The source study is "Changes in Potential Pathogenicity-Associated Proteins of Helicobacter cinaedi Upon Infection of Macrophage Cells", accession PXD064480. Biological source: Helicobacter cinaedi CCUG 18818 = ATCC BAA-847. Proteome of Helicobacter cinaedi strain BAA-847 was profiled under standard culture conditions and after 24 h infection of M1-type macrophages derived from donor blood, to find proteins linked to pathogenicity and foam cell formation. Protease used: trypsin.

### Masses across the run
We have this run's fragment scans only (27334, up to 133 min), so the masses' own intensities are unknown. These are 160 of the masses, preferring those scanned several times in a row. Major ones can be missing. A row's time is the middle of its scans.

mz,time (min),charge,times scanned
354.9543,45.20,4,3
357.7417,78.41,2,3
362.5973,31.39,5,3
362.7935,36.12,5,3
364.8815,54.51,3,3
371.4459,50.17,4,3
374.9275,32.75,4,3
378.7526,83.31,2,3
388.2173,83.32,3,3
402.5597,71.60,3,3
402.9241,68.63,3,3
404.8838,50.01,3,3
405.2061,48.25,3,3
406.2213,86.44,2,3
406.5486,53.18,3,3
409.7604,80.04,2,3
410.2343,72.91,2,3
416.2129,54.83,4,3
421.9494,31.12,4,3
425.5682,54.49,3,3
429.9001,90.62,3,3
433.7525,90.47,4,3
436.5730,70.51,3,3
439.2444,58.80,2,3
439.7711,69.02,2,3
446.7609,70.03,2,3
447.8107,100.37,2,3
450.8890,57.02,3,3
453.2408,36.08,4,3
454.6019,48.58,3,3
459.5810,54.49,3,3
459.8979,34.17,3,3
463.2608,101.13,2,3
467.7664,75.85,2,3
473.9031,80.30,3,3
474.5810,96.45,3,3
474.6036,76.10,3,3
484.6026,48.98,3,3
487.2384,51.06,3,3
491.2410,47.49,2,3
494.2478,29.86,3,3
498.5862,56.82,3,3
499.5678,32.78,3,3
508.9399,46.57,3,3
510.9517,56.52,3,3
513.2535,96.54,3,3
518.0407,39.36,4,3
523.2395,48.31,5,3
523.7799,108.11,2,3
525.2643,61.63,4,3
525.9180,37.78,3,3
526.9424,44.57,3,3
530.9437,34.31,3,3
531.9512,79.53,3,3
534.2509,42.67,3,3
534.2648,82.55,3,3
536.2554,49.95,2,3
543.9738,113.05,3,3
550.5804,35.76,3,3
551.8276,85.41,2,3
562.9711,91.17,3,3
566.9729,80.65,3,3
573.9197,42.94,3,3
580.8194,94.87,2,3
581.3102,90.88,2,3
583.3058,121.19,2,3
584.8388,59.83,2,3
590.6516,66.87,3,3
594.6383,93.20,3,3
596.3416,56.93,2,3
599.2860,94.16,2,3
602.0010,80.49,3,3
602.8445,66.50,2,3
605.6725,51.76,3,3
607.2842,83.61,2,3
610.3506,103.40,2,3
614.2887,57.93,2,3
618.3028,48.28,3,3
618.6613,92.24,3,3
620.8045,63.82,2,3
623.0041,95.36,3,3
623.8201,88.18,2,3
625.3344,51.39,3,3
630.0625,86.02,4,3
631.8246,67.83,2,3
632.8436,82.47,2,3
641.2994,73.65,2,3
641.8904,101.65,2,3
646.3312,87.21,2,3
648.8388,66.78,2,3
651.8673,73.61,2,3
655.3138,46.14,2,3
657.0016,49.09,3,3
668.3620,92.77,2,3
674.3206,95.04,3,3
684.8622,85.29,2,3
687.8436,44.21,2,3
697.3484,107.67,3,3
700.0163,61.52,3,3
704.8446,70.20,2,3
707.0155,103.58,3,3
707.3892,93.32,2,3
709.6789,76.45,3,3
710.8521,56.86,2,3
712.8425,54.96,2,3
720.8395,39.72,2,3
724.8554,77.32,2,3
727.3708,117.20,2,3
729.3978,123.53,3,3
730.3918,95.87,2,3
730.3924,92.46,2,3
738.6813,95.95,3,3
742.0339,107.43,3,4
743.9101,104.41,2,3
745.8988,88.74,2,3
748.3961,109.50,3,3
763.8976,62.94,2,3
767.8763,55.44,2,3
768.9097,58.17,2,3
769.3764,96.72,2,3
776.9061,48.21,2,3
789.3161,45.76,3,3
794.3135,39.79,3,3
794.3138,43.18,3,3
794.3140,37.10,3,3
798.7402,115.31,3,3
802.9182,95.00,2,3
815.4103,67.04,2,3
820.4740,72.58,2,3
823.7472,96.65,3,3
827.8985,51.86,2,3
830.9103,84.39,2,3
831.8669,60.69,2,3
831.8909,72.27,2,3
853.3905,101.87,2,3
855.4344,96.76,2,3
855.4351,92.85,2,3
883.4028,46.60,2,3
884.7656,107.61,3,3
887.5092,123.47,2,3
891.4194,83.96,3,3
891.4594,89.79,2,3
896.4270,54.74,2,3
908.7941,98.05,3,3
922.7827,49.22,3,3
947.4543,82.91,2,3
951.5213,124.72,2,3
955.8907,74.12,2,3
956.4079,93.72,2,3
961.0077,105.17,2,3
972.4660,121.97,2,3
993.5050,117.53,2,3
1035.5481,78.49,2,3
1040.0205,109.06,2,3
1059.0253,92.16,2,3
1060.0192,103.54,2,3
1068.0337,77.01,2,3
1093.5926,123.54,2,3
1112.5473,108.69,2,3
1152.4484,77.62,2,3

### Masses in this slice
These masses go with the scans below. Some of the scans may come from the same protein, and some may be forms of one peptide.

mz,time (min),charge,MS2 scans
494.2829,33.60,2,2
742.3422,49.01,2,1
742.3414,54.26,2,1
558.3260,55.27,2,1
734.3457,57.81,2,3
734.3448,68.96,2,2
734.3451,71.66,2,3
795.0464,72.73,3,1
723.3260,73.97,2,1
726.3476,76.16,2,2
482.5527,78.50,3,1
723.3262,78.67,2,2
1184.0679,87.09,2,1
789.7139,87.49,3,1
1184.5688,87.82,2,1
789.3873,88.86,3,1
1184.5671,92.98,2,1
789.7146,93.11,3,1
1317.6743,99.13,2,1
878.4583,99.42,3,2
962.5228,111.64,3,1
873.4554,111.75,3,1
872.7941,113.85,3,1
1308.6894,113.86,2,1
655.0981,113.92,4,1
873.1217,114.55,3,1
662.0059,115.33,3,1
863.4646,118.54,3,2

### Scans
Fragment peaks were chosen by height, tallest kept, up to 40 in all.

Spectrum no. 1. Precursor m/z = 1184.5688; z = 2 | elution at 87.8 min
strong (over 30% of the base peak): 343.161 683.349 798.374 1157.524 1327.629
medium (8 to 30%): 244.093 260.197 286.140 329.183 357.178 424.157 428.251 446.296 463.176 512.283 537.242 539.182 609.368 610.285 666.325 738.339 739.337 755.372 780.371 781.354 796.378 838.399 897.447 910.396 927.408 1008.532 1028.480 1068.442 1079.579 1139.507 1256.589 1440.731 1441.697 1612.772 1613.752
Leading candidate: IDGAVGNQGDIAVEMVN[+0.9840]GNHDLK with an M+1 precursor, probability 0.90
Source protein: Flagellin (flaA_1, A0AAI8MLL7)
Explained peaks: 260.20: y2; 512.28: y4; 683.35: y6; 798.37: y7; 897.45: y8; 1028.48: y9; 1157.52: y10; 1256.59: y11; 1327.63: y12; 1440.73: y13; 1612.77: y15; 286.14: b3; 357.18: b4; 755.37: b8; 927.41: b10; 666.33: y6-NH3; 780.37: y7-H2O; 781.35: y7-NH3; 1139.51: y10-H2O; 610.29: b7-NH3; 738.34: b8-NH3; 910.40: b10-NH3; 329.18: a4; 244.09: int DGA; 343.16: int DGAV; 424.16: int N[+0.9840]GNH; 739.34: b8-NH3 isotope

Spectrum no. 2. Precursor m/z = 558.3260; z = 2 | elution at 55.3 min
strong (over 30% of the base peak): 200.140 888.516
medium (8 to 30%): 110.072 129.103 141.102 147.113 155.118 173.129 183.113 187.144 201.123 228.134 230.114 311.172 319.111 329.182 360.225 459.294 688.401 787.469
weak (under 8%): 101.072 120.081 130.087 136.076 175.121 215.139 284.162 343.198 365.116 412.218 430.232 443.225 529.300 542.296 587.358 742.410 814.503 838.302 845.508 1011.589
Leading candidate: NITVTQVNVK, probability 0.99
Source protein: Flagellin (flaA_1, A0AAI8MLL7)
Explained peaks: 147.11: y1; 360.23: y3; 459.29: y4; 688.40: y6; 787.47: y7; 888.52: y8; 228.13: b2; 329.18: b3; 529.30: b5; 129.10: y1-H2O; 130.09: y1-NH3; 343.20: y3-NH3; 311.17: b3-H2O; 200.14: a2; 173.13: int TV-CO; 183.11: int TV-H2O; 187.14: int IT-CO; 201.12: int TV; 215.14: int IT; 230.11: int TQ; 430.23: int TVTQ; 443.23: int TQVN; 101.07: immonium Q

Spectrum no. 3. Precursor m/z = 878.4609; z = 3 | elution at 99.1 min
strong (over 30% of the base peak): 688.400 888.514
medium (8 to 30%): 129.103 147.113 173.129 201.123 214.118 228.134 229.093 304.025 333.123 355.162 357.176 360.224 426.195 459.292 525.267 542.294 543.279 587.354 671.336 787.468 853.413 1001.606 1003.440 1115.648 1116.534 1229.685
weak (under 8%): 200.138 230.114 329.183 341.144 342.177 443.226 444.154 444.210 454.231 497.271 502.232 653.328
Leading candidate: ADLGSVQGQM[+15.9949]ISTVNNITVTQVNVK with an M+1 precursor, probability 0.99
Source protein: Flagellin (flaA_1, A0AAI8MLL7)
Explained peaks: 147.11: y1; 360.22: y3; 459.29: y4; 587.35: y5; 688.40: y6; 787.47: y7; 888.51: y8; 1001.61: y9; 1115.65: y10; 1229.69: y11; 357.18: b4; 444.21: b5; 543.28: b6; 671.34: b7; 1116.53: b11; 129.10: y1-H2O; 426.20: b5-H2O; 525.27: b6-H2O; 653.33: b7-H2O; 329.18: a4; 173.13: int IS-CO; 200.14: int VQ-CO; 201.12: int IS; 214.12: int VN; 228.13: int VQ; 229.09: int NN; 230.11: int TQ; 333.12: int GQM[+15.9949]; 342.18: int NNI; 443.23: int NNIT

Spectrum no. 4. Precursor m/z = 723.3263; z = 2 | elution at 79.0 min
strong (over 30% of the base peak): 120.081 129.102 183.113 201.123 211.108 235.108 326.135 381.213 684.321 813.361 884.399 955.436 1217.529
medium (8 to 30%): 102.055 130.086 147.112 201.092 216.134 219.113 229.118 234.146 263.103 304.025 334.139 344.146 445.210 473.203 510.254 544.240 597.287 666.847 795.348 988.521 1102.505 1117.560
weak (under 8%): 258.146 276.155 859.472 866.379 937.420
Leading candidate: EVDFAAESSEFSK, probability 0.99
Source protein: Flagellin (flaA_1, A0AAI8MLL7)
Explained peaks: 147.11: y1; 234.15: y2; 381.21: y3; 510.25: y4; 597.29: y5; 684.32: y6; 813.36: y7; 884.40: y8; 955.44: y9; 1102.51: y10; 1217.53: y11; 229.12: b2; 344.15: b3; 129.10: y1-H2O; 130.09: y1-NH3; 216.13: y2-H2O; 795.35: y7-H2O; 937.42: y9-H2O; 211.11: b2-H2O; 326.14: b3-H2O; 473.20: b4-H2O; 544.24: b5-H2O; 102.06: a1; 201.12: a2; 219.11: int FA; 235.11: int FS; 263.10: int DF; 334.14: int DFA; 120.08: immonium F

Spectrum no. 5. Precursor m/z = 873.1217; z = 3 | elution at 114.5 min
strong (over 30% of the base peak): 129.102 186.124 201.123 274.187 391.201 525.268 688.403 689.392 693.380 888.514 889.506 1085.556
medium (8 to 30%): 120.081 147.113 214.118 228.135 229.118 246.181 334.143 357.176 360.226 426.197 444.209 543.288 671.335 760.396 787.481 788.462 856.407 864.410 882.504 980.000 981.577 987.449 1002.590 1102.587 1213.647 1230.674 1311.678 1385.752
Leading candidate: ADLGSVQGQMISTVN[+0.9840]NITVTQVNVK, probability 0.40; alternatively ADLGSVQGQMISTVNN[+0.9840]ITVTQVNVK, probability 0.35; alternatively ADLGSVQGQMISTVNNITVTQ[+0.9840]VNVK, probability 0.10; alternatively ADLGSVQGQMISTVNNITVTQVN[+0.9840]VK, probability 0.10
Positional isomers that this scan does not fully resolve.
Source protein: Flagellin (flaA_1, A0AAI8MLL7)
Explained peaks, taking the likeliest candidate: 147.11: y1; 246.18: y2; 360.23: y3; 688.40: y6; 787.48: y7; 888.51: y8; 1230.67: y11; 357.18: b4; 444.21: b5; 671.34: b7; 856.41: b9; 987.45: b10; 129.10: y1-H2O; 1213.65: y11-NH3; 426.20: b5-H2O; 525.27: b6-H2O

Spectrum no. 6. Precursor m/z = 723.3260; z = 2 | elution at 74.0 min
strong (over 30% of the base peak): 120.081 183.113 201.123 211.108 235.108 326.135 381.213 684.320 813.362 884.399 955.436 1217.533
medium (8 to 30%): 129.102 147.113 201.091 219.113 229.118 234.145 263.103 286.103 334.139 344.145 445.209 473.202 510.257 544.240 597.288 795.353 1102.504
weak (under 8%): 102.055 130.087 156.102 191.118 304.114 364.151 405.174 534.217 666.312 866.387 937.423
The same precursor as scan 4, but 5 min earlier. Recurring here: scan 4's y4, y5, y6, y7, y8, y9, y10 and y11.
Leading candidate: EVDFAAESSEFSK, probability 0.99
Source protein: Flagellin (flaA_1, A0AAI8MLL7)
Explained peaks: 147.11: y1; 234.15: y2; 381.21: y3; 510.26: y4; 597.29: y5; 684.32: y6; 813.36: y7; 884.40: y8; 955.44: y9; 1102.50: y10; 1217.53: y11; 229.12: b2; 344.15: b3; 129.10: y1-H2O; 130.09: y1-NH3; 666.31: y6-H2O; 795.35: y7-H2O; 866.39: y8-H2O; 937.42: y9-H2O; 211.11: b2-H2O; 326.14: b3-H2O; 473.20: b4-H2O; 544.24: b5-H2O; 102.06: a1; 201.12: a2; 191.12: int FA-CO; 219.11: int FA; 235.11: int FS; 263.10: int DF; 286.10: int ESS-H2O; 304.11: int ESS; 334.14: int DFA; 364.15: int SEF; 405.17: int DFAA; 120.08: immonium F

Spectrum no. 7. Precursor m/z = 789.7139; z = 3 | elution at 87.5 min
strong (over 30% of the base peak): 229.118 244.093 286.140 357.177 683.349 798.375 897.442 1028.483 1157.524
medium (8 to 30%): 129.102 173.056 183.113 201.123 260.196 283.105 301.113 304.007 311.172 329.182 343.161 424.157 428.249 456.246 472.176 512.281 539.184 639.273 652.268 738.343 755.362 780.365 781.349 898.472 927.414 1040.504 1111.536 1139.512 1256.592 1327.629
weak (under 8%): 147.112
Leading candidate: IDGAVGNQGDIAVEMVN[+0.9840]GNHDLK, probability 0.95
Source protein: Flagellin (flaA_1, A0AAI8MLL7)
Explained peaks: 147.11: y1; 260.20: y2; 512.28: y4; 683.35: y6; 798.38: y7; 897.44: y8; 1028.48: y9; 1157.52: y10; 1256.59: y11; 1327.63: y12; 229.12: b2; 286.14: b3; 357.18: b4; 456.25: b5; 755.36: b8; 927.41: b10; 1040.50: b11; 1111.54: b12; 129.10: y1-H2O; 780.37: y7-H2O; 781.35: y7-NH3; 1139.51: y10-H2O; 738.34: b8-NH3; 201.12: a2; 329.18: a4; 428.25: a5; 173.06: int DG; 244.09: int DGA; 301.11: int QGD; 343.16: int DGAV; 424.16: int N[+0.9840]GNH

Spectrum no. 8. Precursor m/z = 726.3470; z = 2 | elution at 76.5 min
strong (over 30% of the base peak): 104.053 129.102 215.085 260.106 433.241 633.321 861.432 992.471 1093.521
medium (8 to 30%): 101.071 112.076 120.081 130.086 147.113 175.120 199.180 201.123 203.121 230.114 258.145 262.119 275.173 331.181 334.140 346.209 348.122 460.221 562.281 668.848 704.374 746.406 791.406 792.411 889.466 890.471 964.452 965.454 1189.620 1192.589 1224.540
Leading candidate: GAMVTMDIAESAQK, probability 0.99
Source protein: Flagellin (flaA_1, A0AAI8MLL7)
Explained peaks: 147.11: y1; 275.17: y2; 346.21: y3; 433.24: y4; 562.28: y5; 633.32: y6; 746.41: y7; 861.43: y8; 992.47: y9; 1093.52: y10; 1192.59: y11; 260.11: b3; 460.22: b5; 129.10: y1-H2O; 130.09: y1-NH3; 258.15: y2-NH3; 101.07: a2; 201.12: int VT; 348.12: int TMD; 104.05: immonium M

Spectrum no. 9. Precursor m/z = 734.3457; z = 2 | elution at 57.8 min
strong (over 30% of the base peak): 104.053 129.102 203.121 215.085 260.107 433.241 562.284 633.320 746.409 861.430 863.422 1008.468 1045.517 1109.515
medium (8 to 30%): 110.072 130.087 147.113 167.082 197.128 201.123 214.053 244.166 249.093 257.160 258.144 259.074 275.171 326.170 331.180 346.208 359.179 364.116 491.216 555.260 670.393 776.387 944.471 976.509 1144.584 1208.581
Compared with scan 8, the neutral mass is about 16.00 Da heavier. The peaks in common include scan 8's y1, y2, y3, y4, y5, y6, y7 and y8. Moved by the same mass: scan 8's y9 to 1008.47, y10 to 1109.52, y11 to 1208.58.
Leading candidate: GAMVTM[+15.9949]DIAESAQK, probability 0.99
Source protein: Flagellin (flaA_1, A0AAI8MLL7)
Explained peaks: 147.11: y1; 275.17: y2; 346.21: y3; 433.24: y4; 562.28: y5; 633.32: y6; 746.41: y7; 861.43: y8; 1008.47: y9; 1109.52: y10; 555.26: y10 2+; 1208.58: y11; 260.11: b3; 359.18: b4; 129.10: y1-H2O; 130.09: y1-NH3; 257.16: y2-H2O; 258.14: y2-NH3; 944.47: y9-CH4SO; 1045.52: y10-CH4SO; 1144.58: y11-CH4SO; 331.18: a4; 201.12: int VT; 249.09: int TM[+15.9949]; 364.12: int TM[+15.9949]D; 104.05: immonium M

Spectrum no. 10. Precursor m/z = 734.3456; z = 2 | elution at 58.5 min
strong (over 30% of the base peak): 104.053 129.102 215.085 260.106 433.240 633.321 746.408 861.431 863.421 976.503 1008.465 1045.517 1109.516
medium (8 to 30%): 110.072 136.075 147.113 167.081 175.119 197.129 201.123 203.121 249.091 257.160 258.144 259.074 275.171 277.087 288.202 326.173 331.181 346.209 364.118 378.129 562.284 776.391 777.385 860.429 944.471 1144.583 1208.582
The same precursor as scan 9. Shared peaks include that scan's y4, y5, y6, y7, y8, y9, y10 and y11.
Leading candidate: GAMVTM[+15.9949]DIAESAQK, probability 0.99
Source protein: Flagellin (flaA_1, A0AAI8MLL7)
Explained peaks: 147.11: y1; 275.17: y2; 346.21: y3; 433.24: y4; 562.28: y5; 633.32: y6; 746.41: y7; 861.43: y8; 1008.47: y9; 1109.52: y10; 1208.58: y11; 260.11: b3; 129.10: y1-H2O; 257.16: y2-H2O; 258.14: y2-NH3; 944.47: y9-CH4SO; 1045.52: y10-CH4SO; 1144.58: y11-CH4SO; 201.12: int VT; 249.09: int TM[+15.9949]; 364.12: int TM[+15.9949]D; 104.05: immonium M

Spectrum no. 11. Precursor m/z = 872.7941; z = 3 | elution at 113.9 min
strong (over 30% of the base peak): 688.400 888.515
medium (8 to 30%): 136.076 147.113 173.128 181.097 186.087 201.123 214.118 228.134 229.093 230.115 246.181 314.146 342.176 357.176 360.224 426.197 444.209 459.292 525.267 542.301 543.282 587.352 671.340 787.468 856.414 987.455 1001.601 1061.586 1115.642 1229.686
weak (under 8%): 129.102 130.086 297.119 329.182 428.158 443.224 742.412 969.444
Compared with scan 2, the neutral mass is about 1500.72 Da heavier. Shared peaks include scan 2's y1, y3, y4, y6, y7 and y8.
Leading candidate: ADLGSVQGQMISTVNNITVTQVNVK, probability 0.99
Source protein: Flagellin (flaA_1, A0AAI8MLL7)
Explained peaks: 147.11: y1; 246.18: y2; 360.22: y3; 459.29: y4; 587.35: y5; 688.40: y6; 787.47: y7; 888.52: y8; 1001.60: y9; 1115.64: y10; 1229.69: y11; 357.18: b4; 444.21: b5; 543.28: b6; 671.34: b7; 856.41: b9; 987.46: b10; 129.10: y1-H2O; 130.09: y1-NH3; 426.20: b5-H2O; 525.27: b6-H2O; 969.44: b10-H2O; 329.18: a4; 173.13: int IS-CO; 186.09: int QG; 201.12: int IS; 214.12: int VN; 228.13: int VQ; 229.09: int NN; 230.12: int TQ; 314.15: int QGQ; 342.18: int NNI; 443.22: int NNIT

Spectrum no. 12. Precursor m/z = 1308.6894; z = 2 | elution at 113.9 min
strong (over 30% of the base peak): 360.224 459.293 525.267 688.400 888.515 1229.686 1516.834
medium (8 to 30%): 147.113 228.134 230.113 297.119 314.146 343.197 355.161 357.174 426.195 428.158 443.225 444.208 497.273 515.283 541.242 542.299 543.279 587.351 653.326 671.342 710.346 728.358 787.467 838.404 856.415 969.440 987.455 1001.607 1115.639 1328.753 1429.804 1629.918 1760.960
The same neutral mass as scan 11, at another charge and at about the same time. The peaks in common include that scan's y4, y5, y6, y7, y8, y9, y10 and y11.
Leading candidate: ADLGSVQGQMISTVNNITVTQVNVK, probability 0.99
Source protein: Flagellin (flaA_1, A0AAI8MLL7)
Explained peaks: 147.11: y1; 360.22: y3; 459.29: y4; 587.35: y5; 688.40: y6; 787.47: y7; 888.52: y8; 1001.61: y9; 1115.64: y10; 1229.69: y11; 1328.75: y12; 1429.80: y13; 1516.83: y14; 1629.92: y15; 1760.96: y16; 357.17: b4; 444.21: b5; 543.28: b6; 671.34: b7; 728.36: b8; 856.42: b9; 987.46: b10; 343.20: y3-NH3; 426.20: b5-H2O; 525.27: b6-H2O; 653.33: b7-H2O; 710.35: b8-H2O; 838.40: b9-H2O; 969.44: b10-H2O; 515.28: a6; 228.13: int VQ; 230.11: int TQ; 314.15: int QGQ; 443.23: int NNIT

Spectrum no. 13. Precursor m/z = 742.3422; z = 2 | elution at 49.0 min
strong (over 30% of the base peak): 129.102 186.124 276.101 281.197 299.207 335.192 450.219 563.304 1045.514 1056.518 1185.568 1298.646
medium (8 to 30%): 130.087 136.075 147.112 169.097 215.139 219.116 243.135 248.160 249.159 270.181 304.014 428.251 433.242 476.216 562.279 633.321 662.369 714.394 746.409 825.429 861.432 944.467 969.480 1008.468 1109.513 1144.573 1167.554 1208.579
Relative to scan 9, the neutral mass is about 15.99 Da heavier. The peaks in common include scan 9's y4, y5, y6, y7, y8, y9, y10 and y11. Moved by the same mass: that scan's b3 to 276.10.
Leading candidate: GAM[+15.9949]VTM[+15.9949]DIAESAQK, probability 0.99
Source protein: Flagellin (flaA_1, A0AAI8MLL7)
Explained peaks: 147.11: y1; 433.24: y4; 562.28: y5; 633.32: y6; 746.41: y7; 861.43: y8; 1008.47: y9; 1109.51: y10; 1208.58: y11; 276.10: b3; 476.22: b5; 129.10: y1-H2O; 130.09: y1-NH3; 944.47: y9-CH4SO; 1045.51: y10-CH4SO

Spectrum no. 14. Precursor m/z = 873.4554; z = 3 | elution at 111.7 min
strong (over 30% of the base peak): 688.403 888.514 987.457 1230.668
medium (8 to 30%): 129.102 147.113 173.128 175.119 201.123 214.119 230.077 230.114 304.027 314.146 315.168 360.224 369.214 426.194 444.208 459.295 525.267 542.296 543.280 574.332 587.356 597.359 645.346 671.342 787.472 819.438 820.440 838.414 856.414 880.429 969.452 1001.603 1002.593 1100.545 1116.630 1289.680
Leading candidate: ADLGSVQGQMISTVNN[+0.9840]ITVTQVNVK with an M+1 precursor, probability 0.85
Source protein: Flagellin (flaA_1, A0AAI8MLL7)
Explained peaks: 147.11: y1; 360.22: y3; 459.30: y4; 587.36: y5; 688.40: y6; 787.47: y7; 888.51: y8; 1001.60: y9; 1116.63: y10; 1230.67: y11; 444.21: b5; 543.28: b6; 671.34: b7; 856.41: b9; 987.46: b10; 1100.55: b11; 129.10: y1-H2O; 426.19: b5-H2O; 525.27: b6-H2O; 838.41: b9-H2O; 969.45: b10-H2O; 173.13: int IS-CO; 201.12: int IS; 214.12: int VN; 230.08: int NN[+0.9840]; 230.11: int TQ; 314.15: int QGQ; 315.17: int SVQ

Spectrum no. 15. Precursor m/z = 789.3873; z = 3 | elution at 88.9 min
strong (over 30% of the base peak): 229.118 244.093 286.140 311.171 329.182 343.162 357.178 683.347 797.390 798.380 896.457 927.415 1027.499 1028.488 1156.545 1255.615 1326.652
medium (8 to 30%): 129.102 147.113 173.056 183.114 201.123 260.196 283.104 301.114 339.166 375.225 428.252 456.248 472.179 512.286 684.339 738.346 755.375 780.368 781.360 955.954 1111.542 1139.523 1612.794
Relative to scan 7, the neutral mass is about 0.98 Da lighter. Shared peaks include scan 7's b5, b8, b10, b12, y1, y2, y4 and y6. Moved by the same mass: that scan's y7 to 797.39, y8 to 896.46, y9 to 1027.50, y10 to 1156.55, y11 to 1255.62.
Leading candidate: IDGAVGNQGDIAVEMVNGNHDLK, probability 0.99
Source protein: Flagellin (flaA_1, A0AAI8MLL7)
Explained peaks: 147.11: y1; 260.20: y2; 375.23: y3; 512.29: y4; 683.35: y6; 797.39: y7; 896.46: y8; 1027.50: y9; 1156.55: y10; 1255.62: y11; 1326.65: y12; 955.95: y18 2+; 229.12: b2; 286.14: b3; 357.18: b4; 456.25: b5; 755.38: b8; 927.42: b10; 1111.54: b12; 129.10: y1-H2O; 780.37: y7-NH3; 1139.52: y10-NH3; 339.17: b4-H2O; 738.35: b8-NH3; 201.12: a2; 329.18: a4; 428.25: a5; 173.06: int DG; 244.09: int DGA; 301.11: int QGD; 343.16: int DGAV

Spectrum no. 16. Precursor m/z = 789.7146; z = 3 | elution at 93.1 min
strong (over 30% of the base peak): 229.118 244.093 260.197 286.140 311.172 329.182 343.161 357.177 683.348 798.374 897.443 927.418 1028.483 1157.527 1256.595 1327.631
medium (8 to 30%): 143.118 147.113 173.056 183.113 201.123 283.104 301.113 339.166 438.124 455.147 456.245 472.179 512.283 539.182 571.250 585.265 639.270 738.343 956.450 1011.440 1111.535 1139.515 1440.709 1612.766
Same precursor as scan 7, but 6 min later. The peaks in common include scan 7's y4, y6, y7, y8, y9, y10, y11 and y12.
Leading candidate: IDGAVGNQGDIAVEMVN[+0.9840]GNHDLK, probability 0.99
Source protein: Flagellin (flaA_1, A0AAI8MLL7)
Explained peaks: 147.11: y1; 260.20: y2; 512.28: y4; 683.35: y6; 798.37: y7; 897.44: y8; 1028.48: y9; 1157.53: y10; 1256.60: y11; 1327.63: y12; 1440.71: y13; 1612.77: y15; 956.45: y18 2+; 229.12: b2; 286.14: b3; 357.18: b4; 456.25: b5; 927.42: b10; 1111.54: b12; 1139.52: y10-H2O; 339.17: b4-H2O; 738.34: b8-NH3; 201.12: a2; 329.18: a4; 173.06: int DG; 244.09: int DGA; 301.11: int QGD; 343.16: int DGAV

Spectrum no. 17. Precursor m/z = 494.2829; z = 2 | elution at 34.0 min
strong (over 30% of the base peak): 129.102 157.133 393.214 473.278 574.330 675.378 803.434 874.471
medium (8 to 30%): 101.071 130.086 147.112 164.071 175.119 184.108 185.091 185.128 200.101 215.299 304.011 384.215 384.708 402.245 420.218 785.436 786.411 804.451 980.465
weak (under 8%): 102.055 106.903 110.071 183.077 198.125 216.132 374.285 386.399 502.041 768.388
Leading candidate: IAQTTANLR, probability 0.99
Source protein: Flagellin (flaA_1, A0AAI8MLL7)
Explained peaks: 175.12: y1; 402.25: y3; 473.28: y4; 574.33: y5; 675.38: y6; 803.43: y7; 874.47: y8; 185.13: b2; 786.41: y7-NH3; 393.21: y7-H2O 2+; 157.13: a2; 200.10: int AQ; 101.07: immonium Q

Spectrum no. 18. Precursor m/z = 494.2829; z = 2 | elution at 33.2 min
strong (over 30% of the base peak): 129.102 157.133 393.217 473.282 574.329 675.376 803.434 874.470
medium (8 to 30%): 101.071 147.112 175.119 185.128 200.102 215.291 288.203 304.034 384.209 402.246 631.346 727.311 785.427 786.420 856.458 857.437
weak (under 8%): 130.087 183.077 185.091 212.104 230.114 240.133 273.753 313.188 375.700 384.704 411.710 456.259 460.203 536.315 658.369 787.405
The same precursor as scan 17. The peaks in common include that scan's b2, y1, y3, y4, y5, y6, y7 and y8.
Leading candidate: IAQTTANLR, probability 0.99
Source protein: Flagellin (flaA_1, A0AAI8MLL7)
Explained peaks: 175.12: y1; 288.20: y2; 402.25: y3; 473.28: y4; 574.33: y5; 675.38: y6; 803.43: y7; 874.47: y8; 185.13: b2; 313.19: b3; 456.26: y4-NH3; 785.43: y7-H2O; 393.22: y7-H2O 2+; 856.46: y8-H2O; 857.44: y8-NH3; 157.13: a2; 200.10: int AQ; 212.10: int QT-H2O; 230.11: int QT; 101.07: immonium Q

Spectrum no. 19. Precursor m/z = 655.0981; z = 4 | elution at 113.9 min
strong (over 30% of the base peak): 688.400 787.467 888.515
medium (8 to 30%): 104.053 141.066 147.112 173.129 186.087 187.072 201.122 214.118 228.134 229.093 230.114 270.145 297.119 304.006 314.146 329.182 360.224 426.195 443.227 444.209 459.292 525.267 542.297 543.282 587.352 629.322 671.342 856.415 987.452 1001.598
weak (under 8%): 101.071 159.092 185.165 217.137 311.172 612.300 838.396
Leading candidate: ADLGSVQGQMISTVNNITVTQVNVK with an M+1 precursor, probability 0.98
Source protein: Flagellin (flaA_1, A0AAI8MLL7)
Explained peaks: 147.11: y1; 360.22: y3; 459.29: y4; 587.35: y5; 688.40: y6; 787.47: y7; 888.52: y8; 1001.60: y9; 187.07: b2; 444.21: b5; 543.28: b6; 671.34: b7; 856.42: b9; 987.45: b10; 426.20: b5-H2O; 525.27: b6-H2O; 173.13: int IS-CO; 186.09: int QG; 201.12: int IS; 214.12: int VN; 228.13: int VQ; 229.09: int NN; 230.11: int TQ; 311.17: int NIT-H2O; 314.15: int QGQ; 329.18: int NIT; 443.23: int NNIT; 101.07: immonium Q; 104.05: immonium M

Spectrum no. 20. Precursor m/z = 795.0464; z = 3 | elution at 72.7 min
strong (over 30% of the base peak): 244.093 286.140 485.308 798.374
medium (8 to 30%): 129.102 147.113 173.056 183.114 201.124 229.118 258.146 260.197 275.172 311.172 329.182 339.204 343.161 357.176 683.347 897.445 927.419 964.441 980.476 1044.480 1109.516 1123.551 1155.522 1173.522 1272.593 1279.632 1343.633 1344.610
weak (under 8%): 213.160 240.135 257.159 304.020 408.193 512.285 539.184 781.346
Against scan 16, this peptide measures about 16.00 Da heavier. The peaks in common include that scan's b4, b10, y1, y2, y4, y6, y7 and y8. Shifted by that mass, divided by the ion's charge: scan 16's y9 to 1044.48, y10 to 1173.52, y11 to 1272.59, y12 to 1343.63, y18 2+ to 964.44.
Leading candidate: IDGAVGNQGDIAVEM[+15.9949]VN[+0.9840]GNHDLK, probability 0.95
Source protein: Flagellin (flaA_1, A0AAI8MLL7)
Explained peaks: 147.11: y1; 260.20: y2; 512.29: y4; 683.35: y6; 798.37: y7; 897.45: y8; 1044.48: y9; 1173.52: y10; 1272.59: y11; 1343.63: y12; 964.44: y18 2+; 229.12: b2; 286.14: b3; 357.18: b4; 927.42: b10; 129.10: y1-H2O; 781.35: y7-NH3; 980.48: y9-CH4SO; 1155.52: y10-H2O; 1279.63: y12-CH4SO; 201.12: a2; 258.15: a3; 329.18: a4; 173.06: int DG; 244.09: int DGA; 343.16: int DGAV

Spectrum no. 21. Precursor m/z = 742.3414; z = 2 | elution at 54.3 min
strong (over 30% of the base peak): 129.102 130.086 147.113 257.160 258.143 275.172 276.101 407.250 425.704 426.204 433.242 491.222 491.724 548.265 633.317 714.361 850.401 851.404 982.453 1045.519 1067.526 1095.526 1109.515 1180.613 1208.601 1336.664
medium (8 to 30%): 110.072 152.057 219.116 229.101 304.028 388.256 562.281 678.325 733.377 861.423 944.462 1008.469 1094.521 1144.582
Same precursor as scan 13, but 5 min later. Shared peaks include scan 13's y1, y4, y5, y6, y8, y9, y10 and y11.
Leading candidate: GAM[+15.9949]VTM[+15.9949]DIAESAQK, probability 0.99
Source protein: Flagellin (flaA_1, A0AAI8MLL7)
Explained peaks: 147.11: y1; 275.17: y2; 433.24: y4; 562.28: y5; 633.32: y6; 861.42: y8; 1008.47: y9; 1109.52: y10; 1208.60: y11; 678.33: y12 2+; 276.10: b3; 129.10: y1-H2O; 130.09: y1-NH3; 257.16: y2-H2O; 258.14: y2-NH3; 1045.52: y10-CH4SO; 1144.58: y11-CH4SO

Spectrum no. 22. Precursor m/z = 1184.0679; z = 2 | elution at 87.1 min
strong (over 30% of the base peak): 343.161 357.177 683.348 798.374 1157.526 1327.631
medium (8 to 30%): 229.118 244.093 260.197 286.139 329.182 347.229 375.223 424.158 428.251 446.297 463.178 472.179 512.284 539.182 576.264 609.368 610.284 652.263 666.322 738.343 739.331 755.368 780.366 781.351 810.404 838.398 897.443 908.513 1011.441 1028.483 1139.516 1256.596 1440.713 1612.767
The same neutral mass as scan 16, at another charge, but 6 min earlier. Recurring here: scan 16's y7, y8, y9, y10, y11, y12, y13 and y15.
Leading candidate: IDGAVGNQGDIAVEMVN[+0.9840]GNHDLK, probability 0.99
Source protein: Flagellin (flaA_1, A0AAI8MLL7)
Explained peaks: 260.20: y2; 375.22: y3; 512.28: y4; 683.35: y6; 798.37: y7; 897.44: y8; 1028.48: y9; 1157.53: y10; 1256.60: y11; 1327.63: y12; 1440.71: y13; 1612.77: y15; 229.12: b2; 286.14: b3; 357.18: b4; 755.37: b8; 666.32: y6-NH3; 780.37: y7-H2O; 781.35: y7-NH3; 1139.52: y10-H2O; 610.28: b7-NH3; 738.34: b8-NH3; 329.18: a4; 244.09: int DGA; 343.16: int DGAV; 424.16: int N[+0.9840]GNH

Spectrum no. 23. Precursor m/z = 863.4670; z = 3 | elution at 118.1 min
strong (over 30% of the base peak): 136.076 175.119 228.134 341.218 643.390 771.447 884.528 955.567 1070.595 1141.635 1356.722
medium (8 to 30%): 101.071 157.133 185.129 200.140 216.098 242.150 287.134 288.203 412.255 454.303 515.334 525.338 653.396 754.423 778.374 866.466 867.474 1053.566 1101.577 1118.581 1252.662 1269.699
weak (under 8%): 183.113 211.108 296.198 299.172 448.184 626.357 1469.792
Leading candidate: LNILAQSGSYALSQAN[+0.9840]AIQQNILR with an M+1 precursor, probability 0.90
Source protein: Flagellin (flaA_1, A0AAI8MLL7)
Explained peaks: 175.12: y1; 288.20: y2; 515.33: y4; 643.39: y5; 771.45: y6; 884.53: y7; 955.57: y8; 1070.60: y9; 1141.64: y10; 1269.70: y11; 1356.72: y12; 1469.79: y13; 228.13: b2; 341.22: b3; 454.30: b4; 525.34: b5; 653.40: b6; 1118.58: b11; 626.36: y5-NH3; 754.42: y6-NH3; 1053.57: y9-NH3; 1252.66: y11-NH3; 211.11: b2-NH3; 866.47: b9-H2O; 200.14: a2; 157.13: int LA-CO; 185.13: int LA; 216.10: int QS; 242.15: int IQ; 287.13: int AQS; 412.26: int NILA; 101.07: immonium Q; 136.08: immonium Y; 867.47: b9-H2O isotope

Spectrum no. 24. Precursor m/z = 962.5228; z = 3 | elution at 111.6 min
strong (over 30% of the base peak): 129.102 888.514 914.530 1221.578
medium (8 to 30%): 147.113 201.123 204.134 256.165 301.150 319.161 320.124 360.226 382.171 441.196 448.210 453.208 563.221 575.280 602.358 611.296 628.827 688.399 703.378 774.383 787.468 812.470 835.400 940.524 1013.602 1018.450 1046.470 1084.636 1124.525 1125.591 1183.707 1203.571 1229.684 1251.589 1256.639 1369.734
Compared with scan 12, this peptide measures about 269.18 Da heavier. The peaks in common include scan 12's y1, y3, y6, y7, y8 and y11. Moved by the same mass: that scan's b6 to 812.47 (b8 here), b7 to 940.52 (b9 here), b9 to 1125.59 (b11 here), b10 to 1256.64 (b12 here).
Leading candidate: IRADLGSVQGQMISTVNNITVTQVNVK, probability 0.90
Source protein: Flagellin (flaA_1, A0AAI8MLL7)
Explained peaks: 147.11: y1; 360.23: y3; 688.40: y6; 787.47: y7; 888.51: y8; 1229.68: y11; 812.47: b8; 940.52: b9; 1125.59: b11; 1256.64: b12; 628.83: b12 2+; 1369.73: b13; 129.10: y1-H2O

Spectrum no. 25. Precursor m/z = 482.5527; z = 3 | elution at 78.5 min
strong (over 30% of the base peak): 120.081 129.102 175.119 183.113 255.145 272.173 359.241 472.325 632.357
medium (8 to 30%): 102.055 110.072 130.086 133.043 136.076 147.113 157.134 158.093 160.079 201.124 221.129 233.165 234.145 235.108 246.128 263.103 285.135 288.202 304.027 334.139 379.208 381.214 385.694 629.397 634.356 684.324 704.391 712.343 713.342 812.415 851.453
Same neutral mass as scan 6, in a different charge state, but 5 min later. Shared peaks include scan 6's y1, y2, y3 and y6.
Leading candidate: EVDFAAESSEFSK, probability 0.90
Source protein: Flagellin (flaA_1, A0AAI8MLL7)
Explained peaks: 147.11: y1; 234.15: y2; 381.21: y3; 684.32: y6; 129.10: y1-H2O; 130.09: y1-NH3; 102.06: a1; 201.12: a2; 334.14: int DFA; 120.08: immonium F
Likely interfering peptide: IQHFEGVC[+57.0215]IAIR [z=3] - 175.12: y1; 288.20: y2; 359.24: y3; 379.21: b3; 472.33: y4; 632.36: y5; 712.34: b6

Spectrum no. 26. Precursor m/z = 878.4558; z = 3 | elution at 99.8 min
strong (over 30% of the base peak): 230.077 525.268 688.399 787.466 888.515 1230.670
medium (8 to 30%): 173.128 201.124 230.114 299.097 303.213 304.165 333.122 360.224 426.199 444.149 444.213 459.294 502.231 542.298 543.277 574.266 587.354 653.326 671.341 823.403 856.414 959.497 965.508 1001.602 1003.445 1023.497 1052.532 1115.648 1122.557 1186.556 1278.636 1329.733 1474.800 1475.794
Against scan 12, this peptide measures about 16.98 Da heavier. Shared peaks include scan 12's y3, y4, y5, y6, y7, y8, y9 and y10.
Leading candidate: ADLGSVQGQM[+15.9949]ISTVN[+0.9840]NITVTQVNVK, probability 0.95; alternatively ADLGSVQGQM[+15.9949]ISTVNN[+0.9840]ITVTQVNVK, probability 0.05
Positional isomers that this scan does not fully resolve.
Source protein: Flagellin (flaA_1, A0AAI8MLL7)
Explained peaks, taking the likeliest candidate: 360.22: y3; 459.29: y4; 587.35: y5; 688.40: y6; 787.47: y7; 888.52: y8; 1001.60: y9; 1115.65: y10; 1230.67: y11; 1329.73: y12; 444.21: b5; 543.28: b6; 671.34: b7; 856.41: b9; 1003.45: b10; 426.20: b5-H2O; 525.27: b6-H2O; 653.33: b7-H2O; 1052.53: b11-CH4SO; 1186.56: b12-NH3; 173.13: int IS-CO; 201.12: int IS; 230.08: int N[+0.9840]N; 230.11: int TQ; 333.12: int GQM[+15.9949]

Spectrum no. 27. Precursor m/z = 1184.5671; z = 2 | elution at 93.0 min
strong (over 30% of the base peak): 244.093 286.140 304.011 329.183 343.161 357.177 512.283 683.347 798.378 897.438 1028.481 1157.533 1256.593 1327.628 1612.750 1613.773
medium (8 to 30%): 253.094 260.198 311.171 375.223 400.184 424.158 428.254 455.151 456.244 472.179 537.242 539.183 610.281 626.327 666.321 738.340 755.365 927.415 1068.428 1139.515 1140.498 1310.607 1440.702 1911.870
Leading candidate: IDGAVGNQGDIAVEMVN[+0.9840]GNHDLK with an M+1 precursor, probability 0.90
Source protein: Flagellin (flaA_1, A0AAI8MLL7)
Explained peaks: 260.20: y2; 375.22: y3; 512.28: y4; 626.33: y5; 683.35: y6; 798.38: y7; 897.44: y8; 1028.48: y9; 1157.53: y10; 1256.59: y11; 1327.63: y12; 1440.70: y13; 1612.75: y15; 1911.87: y18; 286.14: b3; 357.18: b4; 456.24: b5; 755.37: b8; 927.42: b10; 666.32: y6-NH3; 1139.52: y10-H2O; 1140.50: y10-NH3; 1310.61: y12-NH3; 610.28: b7-NH3; 738.34: b8-NH3; 329.18: a4; 244.09: int DGA; 253.09: int HD; 343.16: int DGAV; 424.16: int N[+0.9840]GNH

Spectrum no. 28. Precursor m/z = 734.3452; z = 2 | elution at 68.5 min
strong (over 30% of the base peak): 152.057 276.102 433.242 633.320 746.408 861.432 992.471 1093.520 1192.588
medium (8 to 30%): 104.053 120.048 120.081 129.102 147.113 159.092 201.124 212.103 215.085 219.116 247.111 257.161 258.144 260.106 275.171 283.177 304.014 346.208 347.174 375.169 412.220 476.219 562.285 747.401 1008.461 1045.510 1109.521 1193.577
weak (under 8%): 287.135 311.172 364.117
The same precursor as scan 10, but 10 min later. A modification may sit on another residue here, which would move the fragments between the two sites. Shared peaks include scan 10's y1, y2, y3, y4, y5, y6, y7 and y8.
Leading candidate: GAM[+15.9949]VTMDIAESAQK, probability 0.99
Source protein: Flagellin (flaA_1, A0AAI8MLL7)
Explained peaks: 147.11: y1; 275.17: y2; 346.21: y3; 433.24: y4; 562.29: y5; 633.32: y6; 746.41: y7; 861.43: y8; 992.47: y9; 1093.52: y10; 1192.59: y11; 276.10: b3; 375.17: b4; 476.22: b5; 129.10: y1-H2O; 257.16: y2-H2O; 258.14: y2-NH3; 212.10: b3-CH4SO; 311.17: b4-CH4SO; 412.22: b5-CH4SO; 347.17: a4; 201.12: int VT; 219.12: int M[+15.9949]V-CO; 247.11: int M[+15.9949]V; 287.14: int SAQ; 104.05: immonium M

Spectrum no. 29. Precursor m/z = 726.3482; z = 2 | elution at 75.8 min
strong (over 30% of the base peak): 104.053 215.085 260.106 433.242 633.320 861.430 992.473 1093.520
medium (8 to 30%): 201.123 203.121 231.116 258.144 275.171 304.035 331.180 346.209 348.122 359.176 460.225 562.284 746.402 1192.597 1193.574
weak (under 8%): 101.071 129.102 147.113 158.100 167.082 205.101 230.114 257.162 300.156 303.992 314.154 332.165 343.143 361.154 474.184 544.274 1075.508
The same precursor as scan 8. Shared peaks include that scan's y4, y5, y6, y7, y8, y9, y10 and y11.
Leading candidate: GAMVTMDIAESAQK, probability 0.99
Source protein: Flagellin (flaA_1, A0AAI8MLL7)
Explained peaks: 147.11: y1; 275.17: y2; 346.21: y3; 433.24: y4; 562.28: y5; 633.32: y6; 746.40: y7; 861.43: y8; 992.47: y9; 1093.52: y10; 1192.60: y11; 260.11: b3; 359.18: b4; 460.23: b5; 129.10: y1-H2O; 257.16: y2-H2O; 258.14: y2-NH3; 544.27: y5-H2O; 1075.51: y10-H2O; 101.07: a2; 331.18: a4; 201.12: int VT; 203.12: int MV-CO; 231.12: int MV; 300.16: int DIA; 314.15: int MVT-H2O; 332.17: int MVT; 348.12: int TMD; 104.05: immonium M

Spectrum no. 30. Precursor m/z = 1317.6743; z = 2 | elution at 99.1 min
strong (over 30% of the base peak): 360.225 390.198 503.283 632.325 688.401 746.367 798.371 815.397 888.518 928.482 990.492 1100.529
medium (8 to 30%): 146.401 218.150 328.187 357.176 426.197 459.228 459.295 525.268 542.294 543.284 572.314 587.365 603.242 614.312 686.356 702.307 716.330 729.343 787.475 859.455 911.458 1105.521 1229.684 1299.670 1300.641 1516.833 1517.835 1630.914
Leading candidate: ADLGSVQ[+0.9840]GQM[+15.9949]ISTVNNITVTQVNVK with an M+1 precursor, probability 0.55; alternatively ADLGSVQGQ[+0.9840]M[+15.9949]ISTVNNITVTQVNVK with an M+1 precursor, probability 0.15; alternatively ADLGSVQGQM[+15.9949]ISTVN[+0.9840]NITVTQVNVK with an M+1 precursor, probability 0.10; alternatively ADLGSVQGQM[+15.9949]ISTVNN[+0.9840]ITVTQVNVK with an M+1 precursor, probability 0.05
Source protein: Flagellin (flaA_1, A0AAI8MLL7)
Explained peaks, taking the likeliest candidate: 360.23: y3; 459.30: y4; 688.40: y6; 787.48: y7; 888.52: y8; 1229.68: y11; 1516.83: y14; 357.18: b4; 543.28: b6; 729.34: b8; 426.20: b5-H2O; 525.27: b6-H2O; 1517.84: y14 isotope

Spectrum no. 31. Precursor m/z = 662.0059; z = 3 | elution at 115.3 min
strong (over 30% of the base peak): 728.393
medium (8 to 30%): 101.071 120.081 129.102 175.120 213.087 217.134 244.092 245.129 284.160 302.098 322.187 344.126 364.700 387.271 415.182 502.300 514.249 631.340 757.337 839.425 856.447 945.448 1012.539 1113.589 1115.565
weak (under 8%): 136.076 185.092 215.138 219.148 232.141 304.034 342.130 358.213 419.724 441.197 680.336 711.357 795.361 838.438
Leading candidate: TDARDIVVSGTNISSTGYK, probability 0.55
Source protein: Flagellin (flaA_1, A0AAI8MLL7), if the peptide is right
Explained peaks: 514.25: y10 2+; 1115.57: b11; 129.10: y1-H2O; 136.08: immonium Y

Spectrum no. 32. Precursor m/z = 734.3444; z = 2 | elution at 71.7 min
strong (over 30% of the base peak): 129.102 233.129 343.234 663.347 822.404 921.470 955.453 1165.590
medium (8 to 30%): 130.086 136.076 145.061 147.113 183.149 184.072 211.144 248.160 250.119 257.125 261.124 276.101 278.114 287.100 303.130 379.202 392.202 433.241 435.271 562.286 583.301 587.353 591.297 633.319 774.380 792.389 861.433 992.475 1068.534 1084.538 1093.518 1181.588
Same precursor as scan 28, but 3 min later. The peaks in common include that scan's b3, y1, y4, y5, y6, y8, y9 and y10.
Leading candidate: GAM[+15.9949]VTMDIAESAQK, probability 0.99
Source protein: Flagellin (flaA_1, A0AAI8MLL7)
Explained peaks: 147.11: y1; 433.24: y4; 562.29: y5; 633.32: y6; 861.43: y8; 992.48: y9; 1093.52: y10; 276.10: b3; 129.10: y1-H2O; 130.09: y1-NH3
Likely interfering peptide: GSGTPLYEPGFNTK [z=2] - 145.06: b2; 248.16: y2; 303.13: b4; 663.35: y6; 792.39: y7; 955.45: y8; 1068.53: y9; 1165.59: y10

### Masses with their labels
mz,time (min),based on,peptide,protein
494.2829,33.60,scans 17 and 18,IAQTTANLR,Flagellin (A0AAI8MLL7)
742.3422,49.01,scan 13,GAM[+15.9949]VTM[+15.9949]DIAESAQK,Flagellin (A0AAI8MLL7)
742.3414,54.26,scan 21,GAM[+15.9949]VTM[+15.9949]DIAESAQK,Flagellin (A0AAI8MLL7)
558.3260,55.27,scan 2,NITVTQVNVK,Flagellin (A0AAI8MLL7)
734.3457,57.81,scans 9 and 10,GAMVTM[+15.9949]DIAESAQK,Flagellin (A0AAI8MLL7)
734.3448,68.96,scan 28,GAM[+15.9949]VTMDIAESAQK,Flagellin (A0AAI8MLL7)
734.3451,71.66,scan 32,GAM[+15.9949]VTMDIAESAQK,Flagellin (A0AAI8MLL7)
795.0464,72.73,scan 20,IDGAVGNQGDIAVEM[+15.9949]VN[+0.9840]GNHDLK,Flagellin (A0AAI8MLL7)
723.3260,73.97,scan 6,EVDFAAESSEFSK,Flagellin (A0AAI8MLL7)
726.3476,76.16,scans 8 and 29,GAMVTMDIAESAQK,Flagellin (A0AAI8MLL7)
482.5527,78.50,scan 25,EVDFAAESSEFSK,Flagellin (A0AAI8MLL7)
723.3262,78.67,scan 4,EVDFAAESSEFSK,Flagellin (A0AAI8MLL7)
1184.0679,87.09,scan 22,IDGAVGNQGDIAVEMVN[+0.9840]GNHDLK,Flagellin (A0AAI8MLL7)
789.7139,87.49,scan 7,IDGAVGNQGDIAVEMVN[+0.9840]GNHDLK,Flagellin (A0AAI8MLL7)
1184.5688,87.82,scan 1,IDGAVGNQGDIAVEMVN[+0.9840]GNHDLK with an M+1 precursor,Flagellin (A0AAI8MLL7)
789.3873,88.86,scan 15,IDGAVGNQGDIAVEMVNGNHDLK,Flagellin (A0AAI8MLL7)
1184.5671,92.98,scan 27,IDGAVGNQGDIAVEMVN[+0.9840]GNHDLK with an M+1 precursor,Flagellin (A0AAI8MLL7)
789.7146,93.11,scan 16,IDGAVGNQGDIAVEMVN[+0.9840]GNHDLK,Flagellin (A0AAI8MLL7)
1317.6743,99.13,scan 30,ADLGSVQ[+0.9840]GQM[+15.9949]ISTVNNITVTQVNVK with an M+1 precursor (uncertain),Flagellin (A0AAI8MLL7)
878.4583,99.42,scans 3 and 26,ADLGSVQGQM[+15.9949]ISTVNNITVTQVNVK with an M+1 precursor,Flagellin (A0AAI8MLL7)
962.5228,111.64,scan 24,IRADLGSVQGQMISTVNNITVTQVNVK,Flagellin (A0AAI8MLL7)
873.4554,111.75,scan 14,ADLGSVQGQMISTVNN[+0.9840]ITVTQVNVK with an M+1 precursor,Flagellin (A0AAI8MLL7)
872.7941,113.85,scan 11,ADLGSVQGQMISTVNNITVTQVNVK,Flagellin (A0AAI8MLL7)
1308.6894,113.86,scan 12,ADLGSVQGQMISTVNNITVTQVNVK,Flagellin (A0AAI8MLL7)
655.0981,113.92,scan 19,ADLGSVQGQMISTVNNITVTQVNVK with an M+1 precursor,Flagellin (A0AAI8MLL7)
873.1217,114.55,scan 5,ADLGSVQGQMISTVN[+0.9840]NITVTQVNVK (site uncertain),Flagellin (A0AAI8MLL7)
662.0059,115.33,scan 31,TDARDIVVSGTNISSTGYK (uncertain),"Flagellin (A0AAI8MLL7), if the peptide is right"
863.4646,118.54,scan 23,LNILAQSGSYALSQAN[+0.9840]AIQQNILR with an M+1 precursor,Flagellin (A0AAI8MLL7)

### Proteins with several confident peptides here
- Scans 1, 2, 3, 4, 5, 6, 7, 8, 9, 10, 11, 12, 13, 14, 15, 16, 17, 18, 19, 20, 21, 22, 23, 24, 25, 26, 27, 28, 29, 30 and 32: 8 peptides of Flagellin (flaA_1, A0AAI8MLL7). These scans cover residues 311-333, 370-378, 416-429, 434-460 and 468-504 of its 507 residues. Scan 31 may belong here too.